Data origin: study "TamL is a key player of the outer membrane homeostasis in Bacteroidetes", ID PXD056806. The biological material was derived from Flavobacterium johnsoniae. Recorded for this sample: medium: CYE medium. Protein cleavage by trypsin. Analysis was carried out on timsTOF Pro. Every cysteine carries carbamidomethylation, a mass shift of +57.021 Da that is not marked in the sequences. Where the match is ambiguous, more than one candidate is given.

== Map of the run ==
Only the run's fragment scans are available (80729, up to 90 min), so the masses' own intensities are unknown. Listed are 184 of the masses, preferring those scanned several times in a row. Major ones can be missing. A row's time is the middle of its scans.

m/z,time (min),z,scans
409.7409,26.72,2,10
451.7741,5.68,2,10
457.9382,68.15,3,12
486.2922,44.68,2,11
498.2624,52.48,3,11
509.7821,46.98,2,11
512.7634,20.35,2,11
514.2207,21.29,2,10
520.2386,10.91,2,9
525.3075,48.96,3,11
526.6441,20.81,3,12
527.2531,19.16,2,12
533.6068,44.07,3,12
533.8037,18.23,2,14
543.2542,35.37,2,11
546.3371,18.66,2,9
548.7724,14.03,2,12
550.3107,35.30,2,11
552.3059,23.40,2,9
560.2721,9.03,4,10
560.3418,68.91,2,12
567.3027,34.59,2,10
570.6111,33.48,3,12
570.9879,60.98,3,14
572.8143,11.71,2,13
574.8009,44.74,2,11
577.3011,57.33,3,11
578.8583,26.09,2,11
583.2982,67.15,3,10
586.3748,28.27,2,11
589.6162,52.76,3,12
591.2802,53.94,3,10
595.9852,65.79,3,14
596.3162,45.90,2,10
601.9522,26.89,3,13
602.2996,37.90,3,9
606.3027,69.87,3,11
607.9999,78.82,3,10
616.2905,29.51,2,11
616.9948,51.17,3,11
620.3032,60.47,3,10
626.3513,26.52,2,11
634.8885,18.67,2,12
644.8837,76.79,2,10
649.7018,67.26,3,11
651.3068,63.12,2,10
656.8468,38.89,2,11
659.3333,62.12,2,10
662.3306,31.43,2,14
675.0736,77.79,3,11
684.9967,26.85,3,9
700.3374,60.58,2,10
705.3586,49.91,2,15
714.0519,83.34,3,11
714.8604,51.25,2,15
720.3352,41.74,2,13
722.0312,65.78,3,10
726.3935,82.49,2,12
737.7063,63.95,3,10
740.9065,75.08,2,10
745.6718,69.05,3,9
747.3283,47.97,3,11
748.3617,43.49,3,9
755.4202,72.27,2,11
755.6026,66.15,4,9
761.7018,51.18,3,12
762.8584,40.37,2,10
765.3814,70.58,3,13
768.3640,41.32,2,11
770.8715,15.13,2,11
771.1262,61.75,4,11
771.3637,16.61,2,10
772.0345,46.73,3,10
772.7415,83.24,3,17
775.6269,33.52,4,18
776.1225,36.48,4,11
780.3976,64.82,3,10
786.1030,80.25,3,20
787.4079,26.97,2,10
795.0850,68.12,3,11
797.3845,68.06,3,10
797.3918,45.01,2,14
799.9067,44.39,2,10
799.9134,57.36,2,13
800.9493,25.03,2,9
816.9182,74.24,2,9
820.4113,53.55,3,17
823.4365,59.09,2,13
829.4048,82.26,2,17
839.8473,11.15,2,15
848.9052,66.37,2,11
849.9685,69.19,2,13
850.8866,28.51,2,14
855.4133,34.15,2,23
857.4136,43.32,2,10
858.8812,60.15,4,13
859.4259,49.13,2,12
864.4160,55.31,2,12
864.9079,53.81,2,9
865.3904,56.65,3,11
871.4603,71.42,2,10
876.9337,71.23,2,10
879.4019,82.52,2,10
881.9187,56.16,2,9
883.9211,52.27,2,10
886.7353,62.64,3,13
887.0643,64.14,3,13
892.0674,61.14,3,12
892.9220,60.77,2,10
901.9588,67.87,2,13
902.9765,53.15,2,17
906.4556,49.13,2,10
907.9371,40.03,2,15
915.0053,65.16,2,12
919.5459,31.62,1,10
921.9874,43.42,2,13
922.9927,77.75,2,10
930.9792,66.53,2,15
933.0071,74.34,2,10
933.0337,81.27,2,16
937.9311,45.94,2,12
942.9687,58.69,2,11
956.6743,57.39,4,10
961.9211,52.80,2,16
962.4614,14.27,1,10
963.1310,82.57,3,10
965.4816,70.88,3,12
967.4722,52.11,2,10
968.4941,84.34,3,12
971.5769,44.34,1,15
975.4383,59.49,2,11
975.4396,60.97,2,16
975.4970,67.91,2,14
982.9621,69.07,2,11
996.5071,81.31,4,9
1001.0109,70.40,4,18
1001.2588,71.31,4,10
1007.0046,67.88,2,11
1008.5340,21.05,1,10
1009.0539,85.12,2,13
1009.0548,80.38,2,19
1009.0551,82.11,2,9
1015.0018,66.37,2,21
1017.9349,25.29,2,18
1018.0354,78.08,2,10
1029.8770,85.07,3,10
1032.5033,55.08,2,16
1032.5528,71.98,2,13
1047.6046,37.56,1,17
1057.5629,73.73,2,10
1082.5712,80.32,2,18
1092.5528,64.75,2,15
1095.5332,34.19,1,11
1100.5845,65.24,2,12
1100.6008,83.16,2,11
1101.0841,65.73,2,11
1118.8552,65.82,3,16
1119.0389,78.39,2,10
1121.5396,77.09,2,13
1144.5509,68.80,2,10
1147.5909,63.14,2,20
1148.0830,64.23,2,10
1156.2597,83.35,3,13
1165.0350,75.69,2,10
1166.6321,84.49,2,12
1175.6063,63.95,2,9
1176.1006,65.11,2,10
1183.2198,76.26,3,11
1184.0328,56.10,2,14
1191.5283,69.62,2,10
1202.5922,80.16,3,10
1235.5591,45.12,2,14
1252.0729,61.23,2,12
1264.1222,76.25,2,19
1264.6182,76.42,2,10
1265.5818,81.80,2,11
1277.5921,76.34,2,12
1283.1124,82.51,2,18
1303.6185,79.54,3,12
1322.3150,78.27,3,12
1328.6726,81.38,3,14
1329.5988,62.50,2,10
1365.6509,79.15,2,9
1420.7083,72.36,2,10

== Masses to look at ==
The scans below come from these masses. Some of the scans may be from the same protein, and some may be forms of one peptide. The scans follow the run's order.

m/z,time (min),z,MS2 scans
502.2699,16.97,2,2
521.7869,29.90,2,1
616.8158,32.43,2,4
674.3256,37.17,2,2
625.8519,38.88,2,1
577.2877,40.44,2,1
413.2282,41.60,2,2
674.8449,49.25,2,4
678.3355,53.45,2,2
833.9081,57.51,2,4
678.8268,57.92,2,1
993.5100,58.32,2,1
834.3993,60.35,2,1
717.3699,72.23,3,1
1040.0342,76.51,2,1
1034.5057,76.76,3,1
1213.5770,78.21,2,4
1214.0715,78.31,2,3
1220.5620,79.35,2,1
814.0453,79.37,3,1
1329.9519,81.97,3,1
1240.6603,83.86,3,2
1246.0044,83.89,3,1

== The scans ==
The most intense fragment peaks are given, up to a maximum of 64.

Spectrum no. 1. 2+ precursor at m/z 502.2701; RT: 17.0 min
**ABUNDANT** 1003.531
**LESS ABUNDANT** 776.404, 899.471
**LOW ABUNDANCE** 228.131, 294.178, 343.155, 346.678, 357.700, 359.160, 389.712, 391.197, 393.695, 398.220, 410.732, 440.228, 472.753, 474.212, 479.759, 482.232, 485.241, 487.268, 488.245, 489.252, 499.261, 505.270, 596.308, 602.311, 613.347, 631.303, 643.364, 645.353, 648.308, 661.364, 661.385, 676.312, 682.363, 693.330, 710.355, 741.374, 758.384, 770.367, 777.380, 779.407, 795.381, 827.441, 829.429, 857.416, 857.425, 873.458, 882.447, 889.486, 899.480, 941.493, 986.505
Matched peaks: 294.178: y2, 505.270: y4, 661.385: y5, 776.404: y6, 889.486: y7, 228.131: b2, 343.155: b3, 499.261: b4, 596.308: b5, 710.355: b6, 857.425: b7, 391.197: y3-NH3, 487.268: y4-H2O, 488.245: y4-NH3, 758.384: y6-H2O, 482.232: b4-NH3, 693.330: b6-NH3, 346.678: b6-H2O 2+, 682.363: a6, 829.429: a7, 1003.531: precursor
Top hit: NIDRPNFK [confident]
Protein: SusC-like TonB-dependent receptor (Fjoh_4671, A5FAV4)

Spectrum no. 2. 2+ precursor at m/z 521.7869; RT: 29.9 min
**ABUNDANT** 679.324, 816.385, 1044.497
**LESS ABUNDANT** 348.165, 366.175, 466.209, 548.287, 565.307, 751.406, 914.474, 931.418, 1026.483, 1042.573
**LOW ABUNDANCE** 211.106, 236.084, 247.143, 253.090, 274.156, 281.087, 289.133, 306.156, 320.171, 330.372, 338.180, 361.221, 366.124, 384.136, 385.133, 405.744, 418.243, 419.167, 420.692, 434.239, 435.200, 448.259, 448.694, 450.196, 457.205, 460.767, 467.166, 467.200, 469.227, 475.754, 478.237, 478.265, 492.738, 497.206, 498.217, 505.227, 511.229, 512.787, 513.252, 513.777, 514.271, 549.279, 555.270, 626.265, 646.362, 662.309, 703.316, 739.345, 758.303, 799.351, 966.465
Matched peaks: 361.221: y3, 418.243: y4, 565.307: y5, 751.406: y7, 914.474: y8, 478.265: b4, 548.287: y5-NH3, 646.362: y6-H2O, 274.156: b2-H2O, 512.787: precursor-H2O 2+, 1042.573: precursor
Top hit: KYSVFGSVR [confident]
Protein: SusC-like TonB-dependent receptor (Fjoh_4671, A5FAV4)
Likely co-fragmented peptide: IDHMLEMR (2+, m/z 522.75): 366.175: b3, 435.200: y3, 679.324: y5, 739.345: b6, 816.385: y6, 931.418: y7

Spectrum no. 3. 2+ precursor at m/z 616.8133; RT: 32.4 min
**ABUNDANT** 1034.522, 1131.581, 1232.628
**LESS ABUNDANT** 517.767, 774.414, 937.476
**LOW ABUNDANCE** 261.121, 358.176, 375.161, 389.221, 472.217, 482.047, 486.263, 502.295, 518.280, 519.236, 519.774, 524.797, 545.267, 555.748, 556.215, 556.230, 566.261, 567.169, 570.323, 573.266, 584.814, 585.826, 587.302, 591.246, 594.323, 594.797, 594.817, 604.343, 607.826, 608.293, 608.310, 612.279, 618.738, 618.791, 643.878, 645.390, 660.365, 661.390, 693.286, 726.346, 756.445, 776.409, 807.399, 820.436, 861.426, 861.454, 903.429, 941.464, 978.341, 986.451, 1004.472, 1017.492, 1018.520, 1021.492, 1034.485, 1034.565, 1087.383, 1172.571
Matched peaks: 389.221: y3, 502.295: y4, 660.365: y6, 774.414: y7, 937.476: y8, 1034.522: y9, 517.767: y9 2+, 1131.581: y10, 573.266: b5, 1017.492: y9-NH3, 556.230: b5-NH3, 612.279: b6-H2O, 608.310: precursor-NH3 2+, 1232.628: precursor, 261.121: PY internal, 358.176: PPY internal, 472.217: PPYN internal
Top hit: TPPYNGTLVDR [confident]
Protein: SusC-like TonB-dependent receptor (Fjoh_4671, A5FAV4)

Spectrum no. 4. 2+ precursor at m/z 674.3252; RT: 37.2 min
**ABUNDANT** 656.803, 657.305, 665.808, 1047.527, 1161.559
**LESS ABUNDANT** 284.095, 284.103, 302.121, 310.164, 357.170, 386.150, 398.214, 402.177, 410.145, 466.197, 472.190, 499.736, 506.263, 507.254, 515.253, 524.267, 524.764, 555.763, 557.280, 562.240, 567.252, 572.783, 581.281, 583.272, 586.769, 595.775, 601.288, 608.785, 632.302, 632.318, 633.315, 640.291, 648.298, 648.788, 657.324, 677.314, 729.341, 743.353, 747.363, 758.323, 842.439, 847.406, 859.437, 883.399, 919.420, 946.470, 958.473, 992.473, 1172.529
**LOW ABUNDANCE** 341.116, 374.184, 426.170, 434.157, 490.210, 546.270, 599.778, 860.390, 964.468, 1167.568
Matched peaks: 398.214: y3, 632.318: y5, 859.437: y7, 946.470: y8, 1047.527: y9, 524.267: y9 2+, 1161.559: y10, 581.281: y10 2+, 402.177: b3, 729.341: y6-NH3, 515.253: y9-H2O 2+, 572.783: y10-NH3 2+, 284.103: b2-NH3, 472.190: b4-NH3, 374.184: a3, 665.808: precursor-NH3 2+
Top hit: WNTSINFSHNK [confident]
Protein: SusC-like TonB-dependent receptor (Fjoh_4671, A5FAV4)

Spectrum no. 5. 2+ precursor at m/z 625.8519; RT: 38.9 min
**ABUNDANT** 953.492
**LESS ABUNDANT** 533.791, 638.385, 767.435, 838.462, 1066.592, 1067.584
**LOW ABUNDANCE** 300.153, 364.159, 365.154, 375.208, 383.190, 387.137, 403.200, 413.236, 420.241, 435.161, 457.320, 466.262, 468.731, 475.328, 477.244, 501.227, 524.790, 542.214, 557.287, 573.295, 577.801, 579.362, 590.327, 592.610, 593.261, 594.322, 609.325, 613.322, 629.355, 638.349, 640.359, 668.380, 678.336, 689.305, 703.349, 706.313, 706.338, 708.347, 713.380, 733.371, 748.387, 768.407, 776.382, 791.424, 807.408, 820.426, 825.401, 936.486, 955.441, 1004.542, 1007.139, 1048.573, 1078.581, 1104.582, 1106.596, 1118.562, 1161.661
Matched peaks: 475.328: y4, 638.385: y5, 767.435: y6, 838.462: y7, 953.492: y8, 477.244: y8 2+, 1066.592: y9, 533.791: y9 2+, 590.327: y10 2+, 413.236: b4, 613.322: b6, 776.382: b7, 1104.582: b10, 457.320: y4-H2O, 375.208: y6-H2O 2+, 936.486: y8-NH3, 468.731: y8-NH3 2+, 1048.573: y9-H2O, 524.790: y9-H2O 2+, 1161.661: y10-H2O, 466.262: b5-H2O, 748.387: a7, 300.153: LDA internal
Top hit: ALLDAEYKVTK [confident]
Protein: SusC-like TonB-dependent receptor (Fjoh_4671, A5FAV4)

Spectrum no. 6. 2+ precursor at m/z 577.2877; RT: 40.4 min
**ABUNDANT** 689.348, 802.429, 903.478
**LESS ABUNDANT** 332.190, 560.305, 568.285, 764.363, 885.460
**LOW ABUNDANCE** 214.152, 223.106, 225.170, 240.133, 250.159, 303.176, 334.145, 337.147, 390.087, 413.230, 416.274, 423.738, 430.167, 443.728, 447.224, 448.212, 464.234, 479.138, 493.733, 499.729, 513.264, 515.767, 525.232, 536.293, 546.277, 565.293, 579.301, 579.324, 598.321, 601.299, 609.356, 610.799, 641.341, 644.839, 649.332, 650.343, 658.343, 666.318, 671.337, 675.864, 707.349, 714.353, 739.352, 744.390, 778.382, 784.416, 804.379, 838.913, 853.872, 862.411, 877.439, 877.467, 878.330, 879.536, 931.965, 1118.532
Matched peaks: 332.190: y3, 447.224: y4, 560.305: y5, 689.348: y6, 802.429: y7, 903.478: y8, 671.337: y6-H2O, 784.416: y7-H2O, 885.460: y8-H2O, 443.728: y8-NH3 2+, 334.145: b3-H2O, 804.379: b7-H2O, 223.106: a2, 568.285: precursor-H2O 2+
Top hit: SYTLELDGQK [confident]
Protein: SusC-like TonB-dependent receptor (Fjoh_4671, A5FAV4)

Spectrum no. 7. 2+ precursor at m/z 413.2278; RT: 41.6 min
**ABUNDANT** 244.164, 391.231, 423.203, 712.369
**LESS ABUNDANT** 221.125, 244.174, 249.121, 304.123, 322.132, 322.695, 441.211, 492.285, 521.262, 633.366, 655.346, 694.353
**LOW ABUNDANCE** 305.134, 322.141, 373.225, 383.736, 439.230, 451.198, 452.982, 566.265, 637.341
Matched peaks: 244.164: y2, 391.231: y3, 492.285: y4, 655.346: y5, 712.369: y6, 373.225: y3-H2O, 637.341: y5-H2O, 694.353: y6-H2O, 322.141: GYT internal
Top hit: LGYTFPK [confident]
Protein: SusC-like TonB-dependent receptor (Fjoh_4671, A5FAV4)

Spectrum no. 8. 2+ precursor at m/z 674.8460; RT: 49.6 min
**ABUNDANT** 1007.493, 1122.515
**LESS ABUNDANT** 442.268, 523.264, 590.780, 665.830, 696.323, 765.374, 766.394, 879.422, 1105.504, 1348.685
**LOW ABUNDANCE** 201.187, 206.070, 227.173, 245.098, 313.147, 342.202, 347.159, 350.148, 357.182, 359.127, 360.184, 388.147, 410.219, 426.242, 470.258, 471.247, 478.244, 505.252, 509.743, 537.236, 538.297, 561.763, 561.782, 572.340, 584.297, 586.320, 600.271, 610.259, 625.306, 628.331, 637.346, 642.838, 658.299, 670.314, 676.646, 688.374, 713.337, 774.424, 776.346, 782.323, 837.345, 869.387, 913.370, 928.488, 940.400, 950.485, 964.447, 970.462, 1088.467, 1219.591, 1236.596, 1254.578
Matched peaks: 523.264: y4, 879.422: y7, 950.485: y8, 1007.493: y9, 1122.515: y10, 561.763: y10 2+, 227.173: b2, 342.202: b3, 470.258: b5, 584.297: b6, 713.337: b7, 505.252: y4-H2O, 1105.504: y10-NH3, 696.323: b7-NH3, 442.268: a5, 665.830: precursor-H2O 2+, 1348.685: precursor
Top hit: ILN(deam)GANELNAYR [confident]
Protein: SusC-like TonB-dependent receptor (Fjoh_4671, A5FAV4)

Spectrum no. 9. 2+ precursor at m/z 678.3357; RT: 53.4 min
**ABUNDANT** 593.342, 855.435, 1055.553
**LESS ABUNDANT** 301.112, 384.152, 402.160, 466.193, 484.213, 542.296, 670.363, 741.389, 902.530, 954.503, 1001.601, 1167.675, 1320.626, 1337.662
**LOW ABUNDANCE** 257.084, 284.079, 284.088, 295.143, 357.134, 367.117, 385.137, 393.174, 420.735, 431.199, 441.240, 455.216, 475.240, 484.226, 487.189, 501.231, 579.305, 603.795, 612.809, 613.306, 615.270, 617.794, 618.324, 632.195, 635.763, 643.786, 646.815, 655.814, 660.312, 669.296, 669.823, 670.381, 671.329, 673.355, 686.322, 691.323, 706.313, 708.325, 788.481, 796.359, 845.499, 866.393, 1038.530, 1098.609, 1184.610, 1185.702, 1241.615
Matched peaks: 542.296: y4, 670.363: y5, 741.389: y6, 855.435: y7, 954.503: y8, 1055.553: y9, 1184.610: y10, 1241.615: y11, 301.112: b3, 402.160: b4, 501.231: b5, 615.270: b6, 686.322: b7, 1038.530: y9-NH3, 612.809: y11-NH3 2+, 284.088: b3-NH3, 384.152: b4-H2O, 385.137: b4-NH3, 484.213: b5-NH3, 669.296: b7-NH3, 796.359: b8-H2O, 669.823: precursor-NH3 2+, 295.143: FF internal, 613.306: y11-NH3 2+ 13C
Top hit: NGETVNAQTFFK [confident]
Protein: SusC-like TonB-dependent receptor (Fjoh_4671, A5FAV4)

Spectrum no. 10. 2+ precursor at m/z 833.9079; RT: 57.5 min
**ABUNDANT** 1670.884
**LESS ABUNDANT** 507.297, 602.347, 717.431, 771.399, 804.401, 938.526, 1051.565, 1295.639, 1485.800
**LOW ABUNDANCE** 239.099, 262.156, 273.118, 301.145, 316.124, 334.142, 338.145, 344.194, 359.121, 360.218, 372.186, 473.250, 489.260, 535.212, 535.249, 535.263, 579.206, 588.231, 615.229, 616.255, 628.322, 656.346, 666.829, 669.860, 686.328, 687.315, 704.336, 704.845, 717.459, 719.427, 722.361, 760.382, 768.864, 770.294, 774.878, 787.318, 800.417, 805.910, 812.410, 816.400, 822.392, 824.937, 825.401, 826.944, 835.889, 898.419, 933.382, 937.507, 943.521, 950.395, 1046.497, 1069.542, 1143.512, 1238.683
Matched peaks: 360.218: y3, 507.297: y4, 717.431: y6, 937.507: y8, 1051.565: y9, 1295.639: y11, 273.118: b3, 372.186: b4, 616.255: b6, 787.318: b8, 950.395: b9, 774.878: y14-NH3 2+, 770.294: b8-NH3, 1143.512: b11-NH3, 344.194: a4, 825.401: precursor-NH3 2+, 359.121: DEN internal
Top hit: TNGVDENGYPLFVNK [confident]
Protein: SusC-like TonB-dependent receptor (Fjoh_4671, A5FAV4)

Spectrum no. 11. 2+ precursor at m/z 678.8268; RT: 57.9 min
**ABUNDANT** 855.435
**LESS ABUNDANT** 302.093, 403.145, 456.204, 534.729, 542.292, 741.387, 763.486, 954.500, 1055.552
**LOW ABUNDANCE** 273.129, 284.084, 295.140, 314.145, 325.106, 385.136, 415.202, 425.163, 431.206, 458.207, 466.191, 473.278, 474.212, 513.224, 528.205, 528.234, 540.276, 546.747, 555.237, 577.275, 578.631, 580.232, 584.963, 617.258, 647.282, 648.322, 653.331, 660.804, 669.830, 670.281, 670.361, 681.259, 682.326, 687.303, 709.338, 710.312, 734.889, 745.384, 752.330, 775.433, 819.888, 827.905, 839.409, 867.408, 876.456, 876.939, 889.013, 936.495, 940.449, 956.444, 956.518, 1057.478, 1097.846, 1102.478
Against scan 9, the neutral mass is about 0.98 Da heavier. Recurring here: scan 9's y4, y5, y6, y7, y8 and y9. Moved by the same mass: that scan's b3 to 302.093, b4 to 403.145, b7 to 687.303.
Matched peaks: 542.292: y4, 670.361: y5, 741.387: y6, 855.435: y7, 954.500: y8, 1055.552: y9, 302.093: b3, 403.145: b4, 687.303: b7, 653.331: y5-NH3, 936.495: y8-H2O, 284.084: b3-H2O, 385.136: b4-H2O, 670.281: b7-NH3, 669.830: precursor-H2O 2+, 314.145: NAQ internal
Top hit: N(deam)GETVNAQTFFK [probable]
Protein: SusC-like TonB-dependent receptor (Fjoh_4671, A5FAV4)

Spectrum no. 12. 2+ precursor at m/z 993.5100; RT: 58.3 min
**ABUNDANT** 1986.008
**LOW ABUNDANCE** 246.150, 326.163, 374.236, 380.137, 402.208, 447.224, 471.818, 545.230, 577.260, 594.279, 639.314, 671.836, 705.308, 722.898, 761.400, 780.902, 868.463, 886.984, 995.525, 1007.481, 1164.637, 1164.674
Matched peaks: 374.236: y3, 1164.637: y10, 761.400: y13 2+, 868.463: y15 2+, 594.279: b5, 1007.481: b9, 447.224: b4-H2O, 1986.008: precursor
Top hit: SYTLELDGQKNYTVNLK [probable]
Protein: SusC-like TonB-dependent receptor (Fjoh_4671, A5FAV4)

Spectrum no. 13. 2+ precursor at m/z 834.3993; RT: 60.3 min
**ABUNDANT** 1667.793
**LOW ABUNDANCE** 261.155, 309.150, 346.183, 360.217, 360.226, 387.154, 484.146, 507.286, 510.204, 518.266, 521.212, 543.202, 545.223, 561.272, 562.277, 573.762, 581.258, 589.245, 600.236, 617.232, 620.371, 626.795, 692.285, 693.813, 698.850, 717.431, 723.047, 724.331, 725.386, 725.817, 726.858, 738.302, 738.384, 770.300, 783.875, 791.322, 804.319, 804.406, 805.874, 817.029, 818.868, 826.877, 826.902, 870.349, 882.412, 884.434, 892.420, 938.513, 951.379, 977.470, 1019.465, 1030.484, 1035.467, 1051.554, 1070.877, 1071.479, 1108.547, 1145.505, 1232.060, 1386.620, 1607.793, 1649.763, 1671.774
Compared with scan 10, the neutral mass is about 0.98 Da heavier. Recurring here: that scan's y3, y4, y6 and y9. Shifted by that mass: scan 10's b6 to 617.232, b9 to 951.379.
Matched peaks: 261.155: y2, 360.226: y3, 507.286: y4, 620.371: y5, 717.431: y6, 1051.554: y9, 783.875: y14 2+, 617.232: b6, 951.379: b9, 770.300: b8-H2O, 589.245: a6, 1667.793: precursor
Top hit: TN(deam)GVDENGYPLFVNK [probable]
Protein: SusC-like TonB-dependent receptor (Fjoh_4671, A5FAV4)

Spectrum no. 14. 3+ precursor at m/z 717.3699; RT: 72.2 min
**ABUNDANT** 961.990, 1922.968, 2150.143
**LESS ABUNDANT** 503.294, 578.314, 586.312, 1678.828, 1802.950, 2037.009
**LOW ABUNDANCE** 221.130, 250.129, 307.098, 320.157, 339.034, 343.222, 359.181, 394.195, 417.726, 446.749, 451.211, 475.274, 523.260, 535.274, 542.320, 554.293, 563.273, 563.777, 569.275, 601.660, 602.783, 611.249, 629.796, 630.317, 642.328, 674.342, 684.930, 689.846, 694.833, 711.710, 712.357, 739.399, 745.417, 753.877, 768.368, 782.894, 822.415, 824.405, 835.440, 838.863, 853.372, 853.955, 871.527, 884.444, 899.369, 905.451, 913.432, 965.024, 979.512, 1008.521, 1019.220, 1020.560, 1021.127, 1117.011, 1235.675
Matched peaks: 503.294: y5, 745.417: y7, 446.749: y8 2+, 739.399: y13 2+, 782.894: y14 2+, 1678.828: y15, 905.451: y16 2+, 1922.968: y17, 961.990: y17 2+, 2037.009: y18, 586.312: b5, 629.796: b11 2+, 824.405: b14 2+, 569.275: b5-NH3, 563.777: b10-NH3 2+, 694.833: b12-NH3 2+
Top hit: LNLMNSNEKVDFELGLASR [confident]
Protein: SusC-like TonB-dependent receptor (Fjoh_4671, A5FAV4)

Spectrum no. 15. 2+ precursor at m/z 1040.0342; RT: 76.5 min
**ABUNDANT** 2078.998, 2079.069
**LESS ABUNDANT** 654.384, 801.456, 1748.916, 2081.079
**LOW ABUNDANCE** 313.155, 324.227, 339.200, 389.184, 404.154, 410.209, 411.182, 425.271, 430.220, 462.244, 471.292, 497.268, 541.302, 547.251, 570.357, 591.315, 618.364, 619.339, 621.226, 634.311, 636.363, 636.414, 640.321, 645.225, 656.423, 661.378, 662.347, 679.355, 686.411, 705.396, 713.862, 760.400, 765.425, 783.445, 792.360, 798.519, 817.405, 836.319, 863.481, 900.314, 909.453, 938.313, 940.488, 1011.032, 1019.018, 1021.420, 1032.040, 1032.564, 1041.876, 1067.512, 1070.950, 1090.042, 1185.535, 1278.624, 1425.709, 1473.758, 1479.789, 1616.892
Matched peaks: 462.244: y3, 909.453: y8, 1067.512: y10, 1278.624: y12, 1425.709: y13, 1748.916: y16, 541.302: b5, 654.384: b6, 801.456: b7, 313.155: b3-H2O, 410.209: b4-H2O, 411.182: b4-NH3, 636.363: b6-H2O, 783.445: b7-H2O, 2079.069: precursor, 324.227: PIL internal
Top hit: TTQPILFPNASFATGATWR [probable]
Protein: SusC-like TonB-dependent receptor (Fjoh_4671, A5FAV4)

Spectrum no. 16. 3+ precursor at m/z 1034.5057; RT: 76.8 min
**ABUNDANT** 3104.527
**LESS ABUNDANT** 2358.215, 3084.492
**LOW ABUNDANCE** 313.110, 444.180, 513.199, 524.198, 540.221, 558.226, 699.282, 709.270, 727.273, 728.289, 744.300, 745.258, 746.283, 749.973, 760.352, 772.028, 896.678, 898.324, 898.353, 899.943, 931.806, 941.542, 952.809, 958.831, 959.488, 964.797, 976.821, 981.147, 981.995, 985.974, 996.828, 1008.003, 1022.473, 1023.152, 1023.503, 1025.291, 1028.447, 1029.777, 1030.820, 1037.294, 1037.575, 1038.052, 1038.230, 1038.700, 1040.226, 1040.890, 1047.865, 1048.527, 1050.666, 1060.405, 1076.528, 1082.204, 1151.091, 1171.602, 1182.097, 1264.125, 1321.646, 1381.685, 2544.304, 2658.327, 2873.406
Matched peaks: 1151.091: y22 2+, 2358.215: y23, 2544.304: y24, 2658.327: y25, 2873.406: y27, 444.180: b4, 558.226: b5, 744.300: b6, 1028.447: b9, 1023.503: y11-H2O, 1264.125: y24-NH3 2+, 540.221: b5-H2O, 727.273: b6-NH3, 898.353: b8-NH3
Top hit: NNNTNWGNLLYQTAINTQHGLSLSGGGEK [possible]
Protein: SusC-like TonB-dependent receptor (Fjoh_4671, A5FAV4), if the peptide is right

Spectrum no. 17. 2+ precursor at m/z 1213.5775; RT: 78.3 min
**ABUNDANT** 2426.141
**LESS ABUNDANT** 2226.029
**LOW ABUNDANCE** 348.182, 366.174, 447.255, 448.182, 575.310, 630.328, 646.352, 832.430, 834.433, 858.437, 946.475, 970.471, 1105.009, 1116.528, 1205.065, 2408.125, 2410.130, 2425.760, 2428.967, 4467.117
Matched peaks: 447.255: y4, 575.310: y5, 646.352: y6, 832.430: y7, 946.475: y8, 2226.029: y19, 858.437: b8, 1105.009: y19-NH3 2+, 1116.528: b10-H2O, 1205.065: precursor-NH3 2+, 2426.141: precursor, 448.182: ENGF internal
Top hit: SLPLENGFEFTNMNWAQVSNK [probable]
Protein: SusC-like TonB-dependent receptor (Fjoh_4671, A5FAV4)

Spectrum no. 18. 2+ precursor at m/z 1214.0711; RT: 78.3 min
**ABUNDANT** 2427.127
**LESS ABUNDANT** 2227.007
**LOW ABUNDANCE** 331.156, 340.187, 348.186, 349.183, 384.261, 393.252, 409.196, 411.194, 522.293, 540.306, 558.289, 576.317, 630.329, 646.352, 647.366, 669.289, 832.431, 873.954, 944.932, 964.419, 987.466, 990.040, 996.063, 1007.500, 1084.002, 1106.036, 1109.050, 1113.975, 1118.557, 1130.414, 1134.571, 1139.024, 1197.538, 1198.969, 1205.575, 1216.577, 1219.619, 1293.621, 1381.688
Matched peaks: 348.186: y3, 646.352: y6, 832.431: y7, 2227.007: y19, 540.306: b5, 987.466: b9, 331.156: y3-NH3, 558.289: y5-NH3, 393.252: b4-H2O, 522.293: b5-H2O, 2427.127: precursor, 340.187: PLE internal
Top hit: SLPLENGFEFTNMN(deam)WAQVSNK [unlikely] or SLPLENGFEFTN(deam)MNWAQVSNK [unlikely] or SLPLEN(deam)GFEFTNMNWAQVSNK [unlikely]
Protein: SusC-like TonB-dependent receptor (Fjoh_4671, A5FAV4), if the peptide is right

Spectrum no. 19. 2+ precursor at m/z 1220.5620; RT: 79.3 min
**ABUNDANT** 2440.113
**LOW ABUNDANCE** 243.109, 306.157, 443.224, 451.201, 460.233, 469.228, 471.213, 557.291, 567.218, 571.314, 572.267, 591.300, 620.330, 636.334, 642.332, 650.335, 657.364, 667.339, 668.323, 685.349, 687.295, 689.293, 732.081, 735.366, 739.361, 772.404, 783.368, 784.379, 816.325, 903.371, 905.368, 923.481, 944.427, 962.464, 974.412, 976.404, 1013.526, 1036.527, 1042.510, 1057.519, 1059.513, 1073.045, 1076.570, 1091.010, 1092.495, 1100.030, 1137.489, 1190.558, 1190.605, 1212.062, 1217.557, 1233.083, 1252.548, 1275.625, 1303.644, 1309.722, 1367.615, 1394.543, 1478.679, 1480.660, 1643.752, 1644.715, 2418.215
Matched peaks: 306.157: y2, 469.228: y3, 687.295: y5, 816.325: y6, 903.371: y7, 974.412: y8, 1137.489: y9, 1478.679: y12, 243.109: b2, 471.213: b4, 572.267: b5, 685.349: b6, 962.464: b8, 1190.558: b10, 1303.644: b11, 1091.010: y18-NH3 2+, 667.339: b6-H2O, 668.323: b6-NH3, 1057.519: b9-H2O, 443.224: a4, 1212.062: precursor-NH3 2+, 2440.113: precursor
Top hit: NQVETLNYLDIYASEMSYMR [confident]
Protein: SusC-like TonB-dependent receptor (Fjoh_4671, A5FAV4)

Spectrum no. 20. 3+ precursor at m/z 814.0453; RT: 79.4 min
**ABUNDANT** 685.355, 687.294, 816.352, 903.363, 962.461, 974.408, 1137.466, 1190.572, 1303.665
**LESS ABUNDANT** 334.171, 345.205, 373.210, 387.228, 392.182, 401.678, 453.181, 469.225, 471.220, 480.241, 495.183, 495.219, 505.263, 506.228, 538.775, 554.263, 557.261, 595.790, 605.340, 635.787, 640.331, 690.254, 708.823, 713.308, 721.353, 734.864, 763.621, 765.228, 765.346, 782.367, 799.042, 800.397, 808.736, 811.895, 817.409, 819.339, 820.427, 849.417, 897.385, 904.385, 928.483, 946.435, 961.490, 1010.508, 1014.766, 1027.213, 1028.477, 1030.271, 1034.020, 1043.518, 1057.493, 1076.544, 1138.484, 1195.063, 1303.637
Same neutral mass as scan 19, at another charge and at about the same time. Recurring here: scan 19's b8, b10, b11, y3, y5, y7, y8 and y9.
Matched peaks: 469.225: y3, 687.294: y5, 816.352: y6, 903.363: y7, 974.408: y8, 1137.466: y9, 471.220: b4, 685.355: b6, 962.461: b8, 1190.572: b10, 1303.665: b11, 554.263: b5-H2O, 782.367: b7-NH3, 392.182: YLD internal, 506.228: NYLD internal
Top hit: NQVETLNYLDIYASEMSYMR [confident]
Protein: SusC-like TonB-dependent receptor (Fjoh_4671, A5FAV4)

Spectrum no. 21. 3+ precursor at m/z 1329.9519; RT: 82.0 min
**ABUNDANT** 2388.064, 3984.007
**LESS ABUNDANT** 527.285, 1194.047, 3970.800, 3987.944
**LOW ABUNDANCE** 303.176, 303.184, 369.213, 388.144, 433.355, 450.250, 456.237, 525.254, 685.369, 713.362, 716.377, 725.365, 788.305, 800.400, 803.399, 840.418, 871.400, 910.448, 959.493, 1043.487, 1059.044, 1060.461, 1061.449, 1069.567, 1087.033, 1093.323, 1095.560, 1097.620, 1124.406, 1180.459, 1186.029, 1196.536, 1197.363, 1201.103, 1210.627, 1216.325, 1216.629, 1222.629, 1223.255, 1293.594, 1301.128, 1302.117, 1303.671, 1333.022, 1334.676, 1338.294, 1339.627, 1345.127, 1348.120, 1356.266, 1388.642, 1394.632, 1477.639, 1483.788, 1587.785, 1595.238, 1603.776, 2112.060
Matched peaks: 303.176: y3, 450.250: y4, 725.365: y6, 910.448: y8, 1060.461: y20 2+, 1194.047: y23 2+, 1301.128: y25 2+, 456.237: b4, 527.285: b5, 713.362: b6, 800.400: b7, 1196.536: b11-NH3, 685.369: a6
Top hit: DILNAWSPTNTSSTLPGITSETGGTGDSWMANQFFAGR [probable]
Protein: SusC-like TonB-dependent receptor (Fjoh_4671, A5FAV4)

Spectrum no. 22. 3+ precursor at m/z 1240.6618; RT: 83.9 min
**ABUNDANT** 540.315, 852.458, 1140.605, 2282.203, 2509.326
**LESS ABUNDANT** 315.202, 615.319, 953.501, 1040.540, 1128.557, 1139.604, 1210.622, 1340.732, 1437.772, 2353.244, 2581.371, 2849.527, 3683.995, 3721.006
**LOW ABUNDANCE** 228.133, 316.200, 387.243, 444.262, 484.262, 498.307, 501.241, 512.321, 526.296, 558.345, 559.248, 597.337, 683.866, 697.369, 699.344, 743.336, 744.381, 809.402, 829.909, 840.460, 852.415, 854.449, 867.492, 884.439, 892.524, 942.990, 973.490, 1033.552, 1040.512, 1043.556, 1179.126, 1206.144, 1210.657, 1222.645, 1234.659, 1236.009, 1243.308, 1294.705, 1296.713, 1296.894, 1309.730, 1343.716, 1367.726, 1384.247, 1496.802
Matched peaks: 315.202: y3, 540.315: y6, 852.458: y10, 953.501: y11, 1040.540: y12, 1139.604: y13, 1210.657: y14, 1309.730: y15, 683.866: y16 2+, 1437.772: y17, 615.319: b6, 1128.557: b11, 2282.203: b22, 2353.244: b23, 2509.326: b25, 2849.527: b29-H2O, 1234.659: precursor-NH3 3+, 228.133: AGV internal, 1140.605: y13 13C
Top hit: IDMAAIQQTGVSSIDQLLVGQIAGVAVSTPSGAPGAPAK picked at isotope +1 [likely] or IDMAAIQQTGVSSIDQLLVGQ(deam)IAGVAVSTPSGAPGAPAK [unlikely]
Protein: SusC-like TonB-dependent receptor (Fjoh_4671, A5FAV4)

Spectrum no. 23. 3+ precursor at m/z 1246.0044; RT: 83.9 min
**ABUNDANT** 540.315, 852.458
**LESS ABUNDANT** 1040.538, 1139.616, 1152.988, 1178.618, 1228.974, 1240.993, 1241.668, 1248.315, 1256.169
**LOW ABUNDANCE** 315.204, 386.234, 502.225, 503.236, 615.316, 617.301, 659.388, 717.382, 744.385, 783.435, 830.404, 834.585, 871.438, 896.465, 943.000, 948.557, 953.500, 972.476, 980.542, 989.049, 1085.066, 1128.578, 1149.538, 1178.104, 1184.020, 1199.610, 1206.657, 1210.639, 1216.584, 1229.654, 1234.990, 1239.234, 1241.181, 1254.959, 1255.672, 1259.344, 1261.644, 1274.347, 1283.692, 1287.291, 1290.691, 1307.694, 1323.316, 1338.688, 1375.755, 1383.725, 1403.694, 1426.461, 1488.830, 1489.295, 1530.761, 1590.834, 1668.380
Matched peaks: 315.204: y3, 386.234: y4, 540.315: y6, 852.458: y10, 953.500: y11, 1040.538: y12, 1139.616: y13, 1210.639: y14, 1488.830: y32 2+
Top hit: IDM(ox)AAIQQTGVSSIDQLLVGQIAGVAVSTPSGAPGAPAK picked at isotope +1 [possible]
Protein: SusC-like TonB-dependent receptor (Fjoh_4671, A5FAV4), if the peptide is right

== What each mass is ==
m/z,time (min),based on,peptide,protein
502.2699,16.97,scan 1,NIDRPNFK,SusC-like TonB-dependent receptor (A5FAV4)
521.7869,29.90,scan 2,KYSVFGSVR,SusC-like TonB-dependent receptor (A5FAV4)
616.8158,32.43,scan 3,TPPYNGTLVDR,SusC-like TonB-dependent receptor (A5FAV4)
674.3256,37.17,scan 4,WNTSINFSHNK,SusC-like TonB-dependent receptor (A5FAV4)
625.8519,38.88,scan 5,ALLDAEYKVTK,SusC-like TonB-dependent receptor (A5FAV4)
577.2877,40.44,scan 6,SYTLELDGQK,SusC-like TonB-dependent receptor (A5FAV4)
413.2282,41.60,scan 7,LGYTFPK,SusC-like TonB-dependent receptor (A5FAV4)
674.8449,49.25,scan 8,ILN(deam)GANELNAYR,SusC-like TonB-dependent receptor (A5FAV4)
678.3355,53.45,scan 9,NGETVNAQTFFK,SusC-like TonB-dependent receptor (A5FAV4)
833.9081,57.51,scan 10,TNGVDENGYPLFVNK,SusC-like TonB-dependent receptor (A5FAV4)
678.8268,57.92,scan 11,N(deam)GETVNAQTFFK,SusC-like TonB-dependent receptor (A5FAV4)
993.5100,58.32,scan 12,SYTLELDGQKNYTVNLK,SusC-like TonB-dependent receptor (A5FAV4)
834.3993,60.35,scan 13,TN(deam)GVDENGYPLFVNK,SusC-like TonB-dependent receptor (A5FAV4)
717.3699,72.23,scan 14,LNLMNSNEKVDFELGLASR,SusC-like TonB-dependent receptor (A5FAV4)
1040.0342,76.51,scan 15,TTQPILFPNASFATGATWR,SusC-like TonB-dependent receptor (A5FAV4)
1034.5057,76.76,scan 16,NNNTNWGNLLYQTAINTQHGLSLSGGGEK (uncertain),"SusC-like TonB-dependent receptor (A5FAV4), if the peptide is right"
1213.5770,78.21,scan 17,SLPLENGFEFTNMNWAQVSNK,SusC-like TonB-dependent receptor (A5FAV4)
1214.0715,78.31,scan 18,SLPLENGFEFTNMN(deam)WAQVSNK (only a guess),"SusC-like TonB-dependent receptor (A5FAV4), if the peptide is right"
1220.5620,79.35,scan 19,NQVETLNYLDIYASEMSYMR,SusC-like TonB-dependent receptor (A5FAV4)
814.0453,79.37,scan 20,NQVETLNYLDIYASEMSYMR,SusC-like TonB-dependent receptor (A5FAV4)
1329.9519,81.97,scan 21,DILNAWSPTNTSSTLPGITSETGGTGDSWMANQFFAGR,SusC-like TonB-dependent receptor (A5FAV4)
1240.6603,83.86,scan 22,IDMAAIQQTGVSSIDQLLVGQIAGVAVSTPSGAPGAPAK picked at isotope +1 (uncertain),SusC-like TonB-dependent receptor (A5FAV4)
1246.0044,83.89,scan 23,IDM(ox)AAIQQTGVSSIDQLLVGQIAGVAVSTPSGAPGAPAK picked at isotope +1 (only a guess),"SusC-like TonB-dependent receptor (A5FAV4), if the peptide is right"

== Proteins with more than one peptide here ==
- Scans 1, 2, 3, 4, 5, 6, 7, 8, 9, 10, 11, 12, 13, 14, 15, 17, 19, 20, 21 and 22: 17 peptides of SusC-like TonB-dependent receptor (Fjoh_4671, A5FAV4). These scans cover residues 94-110, 139-177, 286-304, 319-330, 499-509, 618-636, 661-669, 799-819, 829-847, 877-903, 969-979, 986-1043 and 1049-1055 of its 1111 residues. Scans 16, 18 and 23 may belong here too.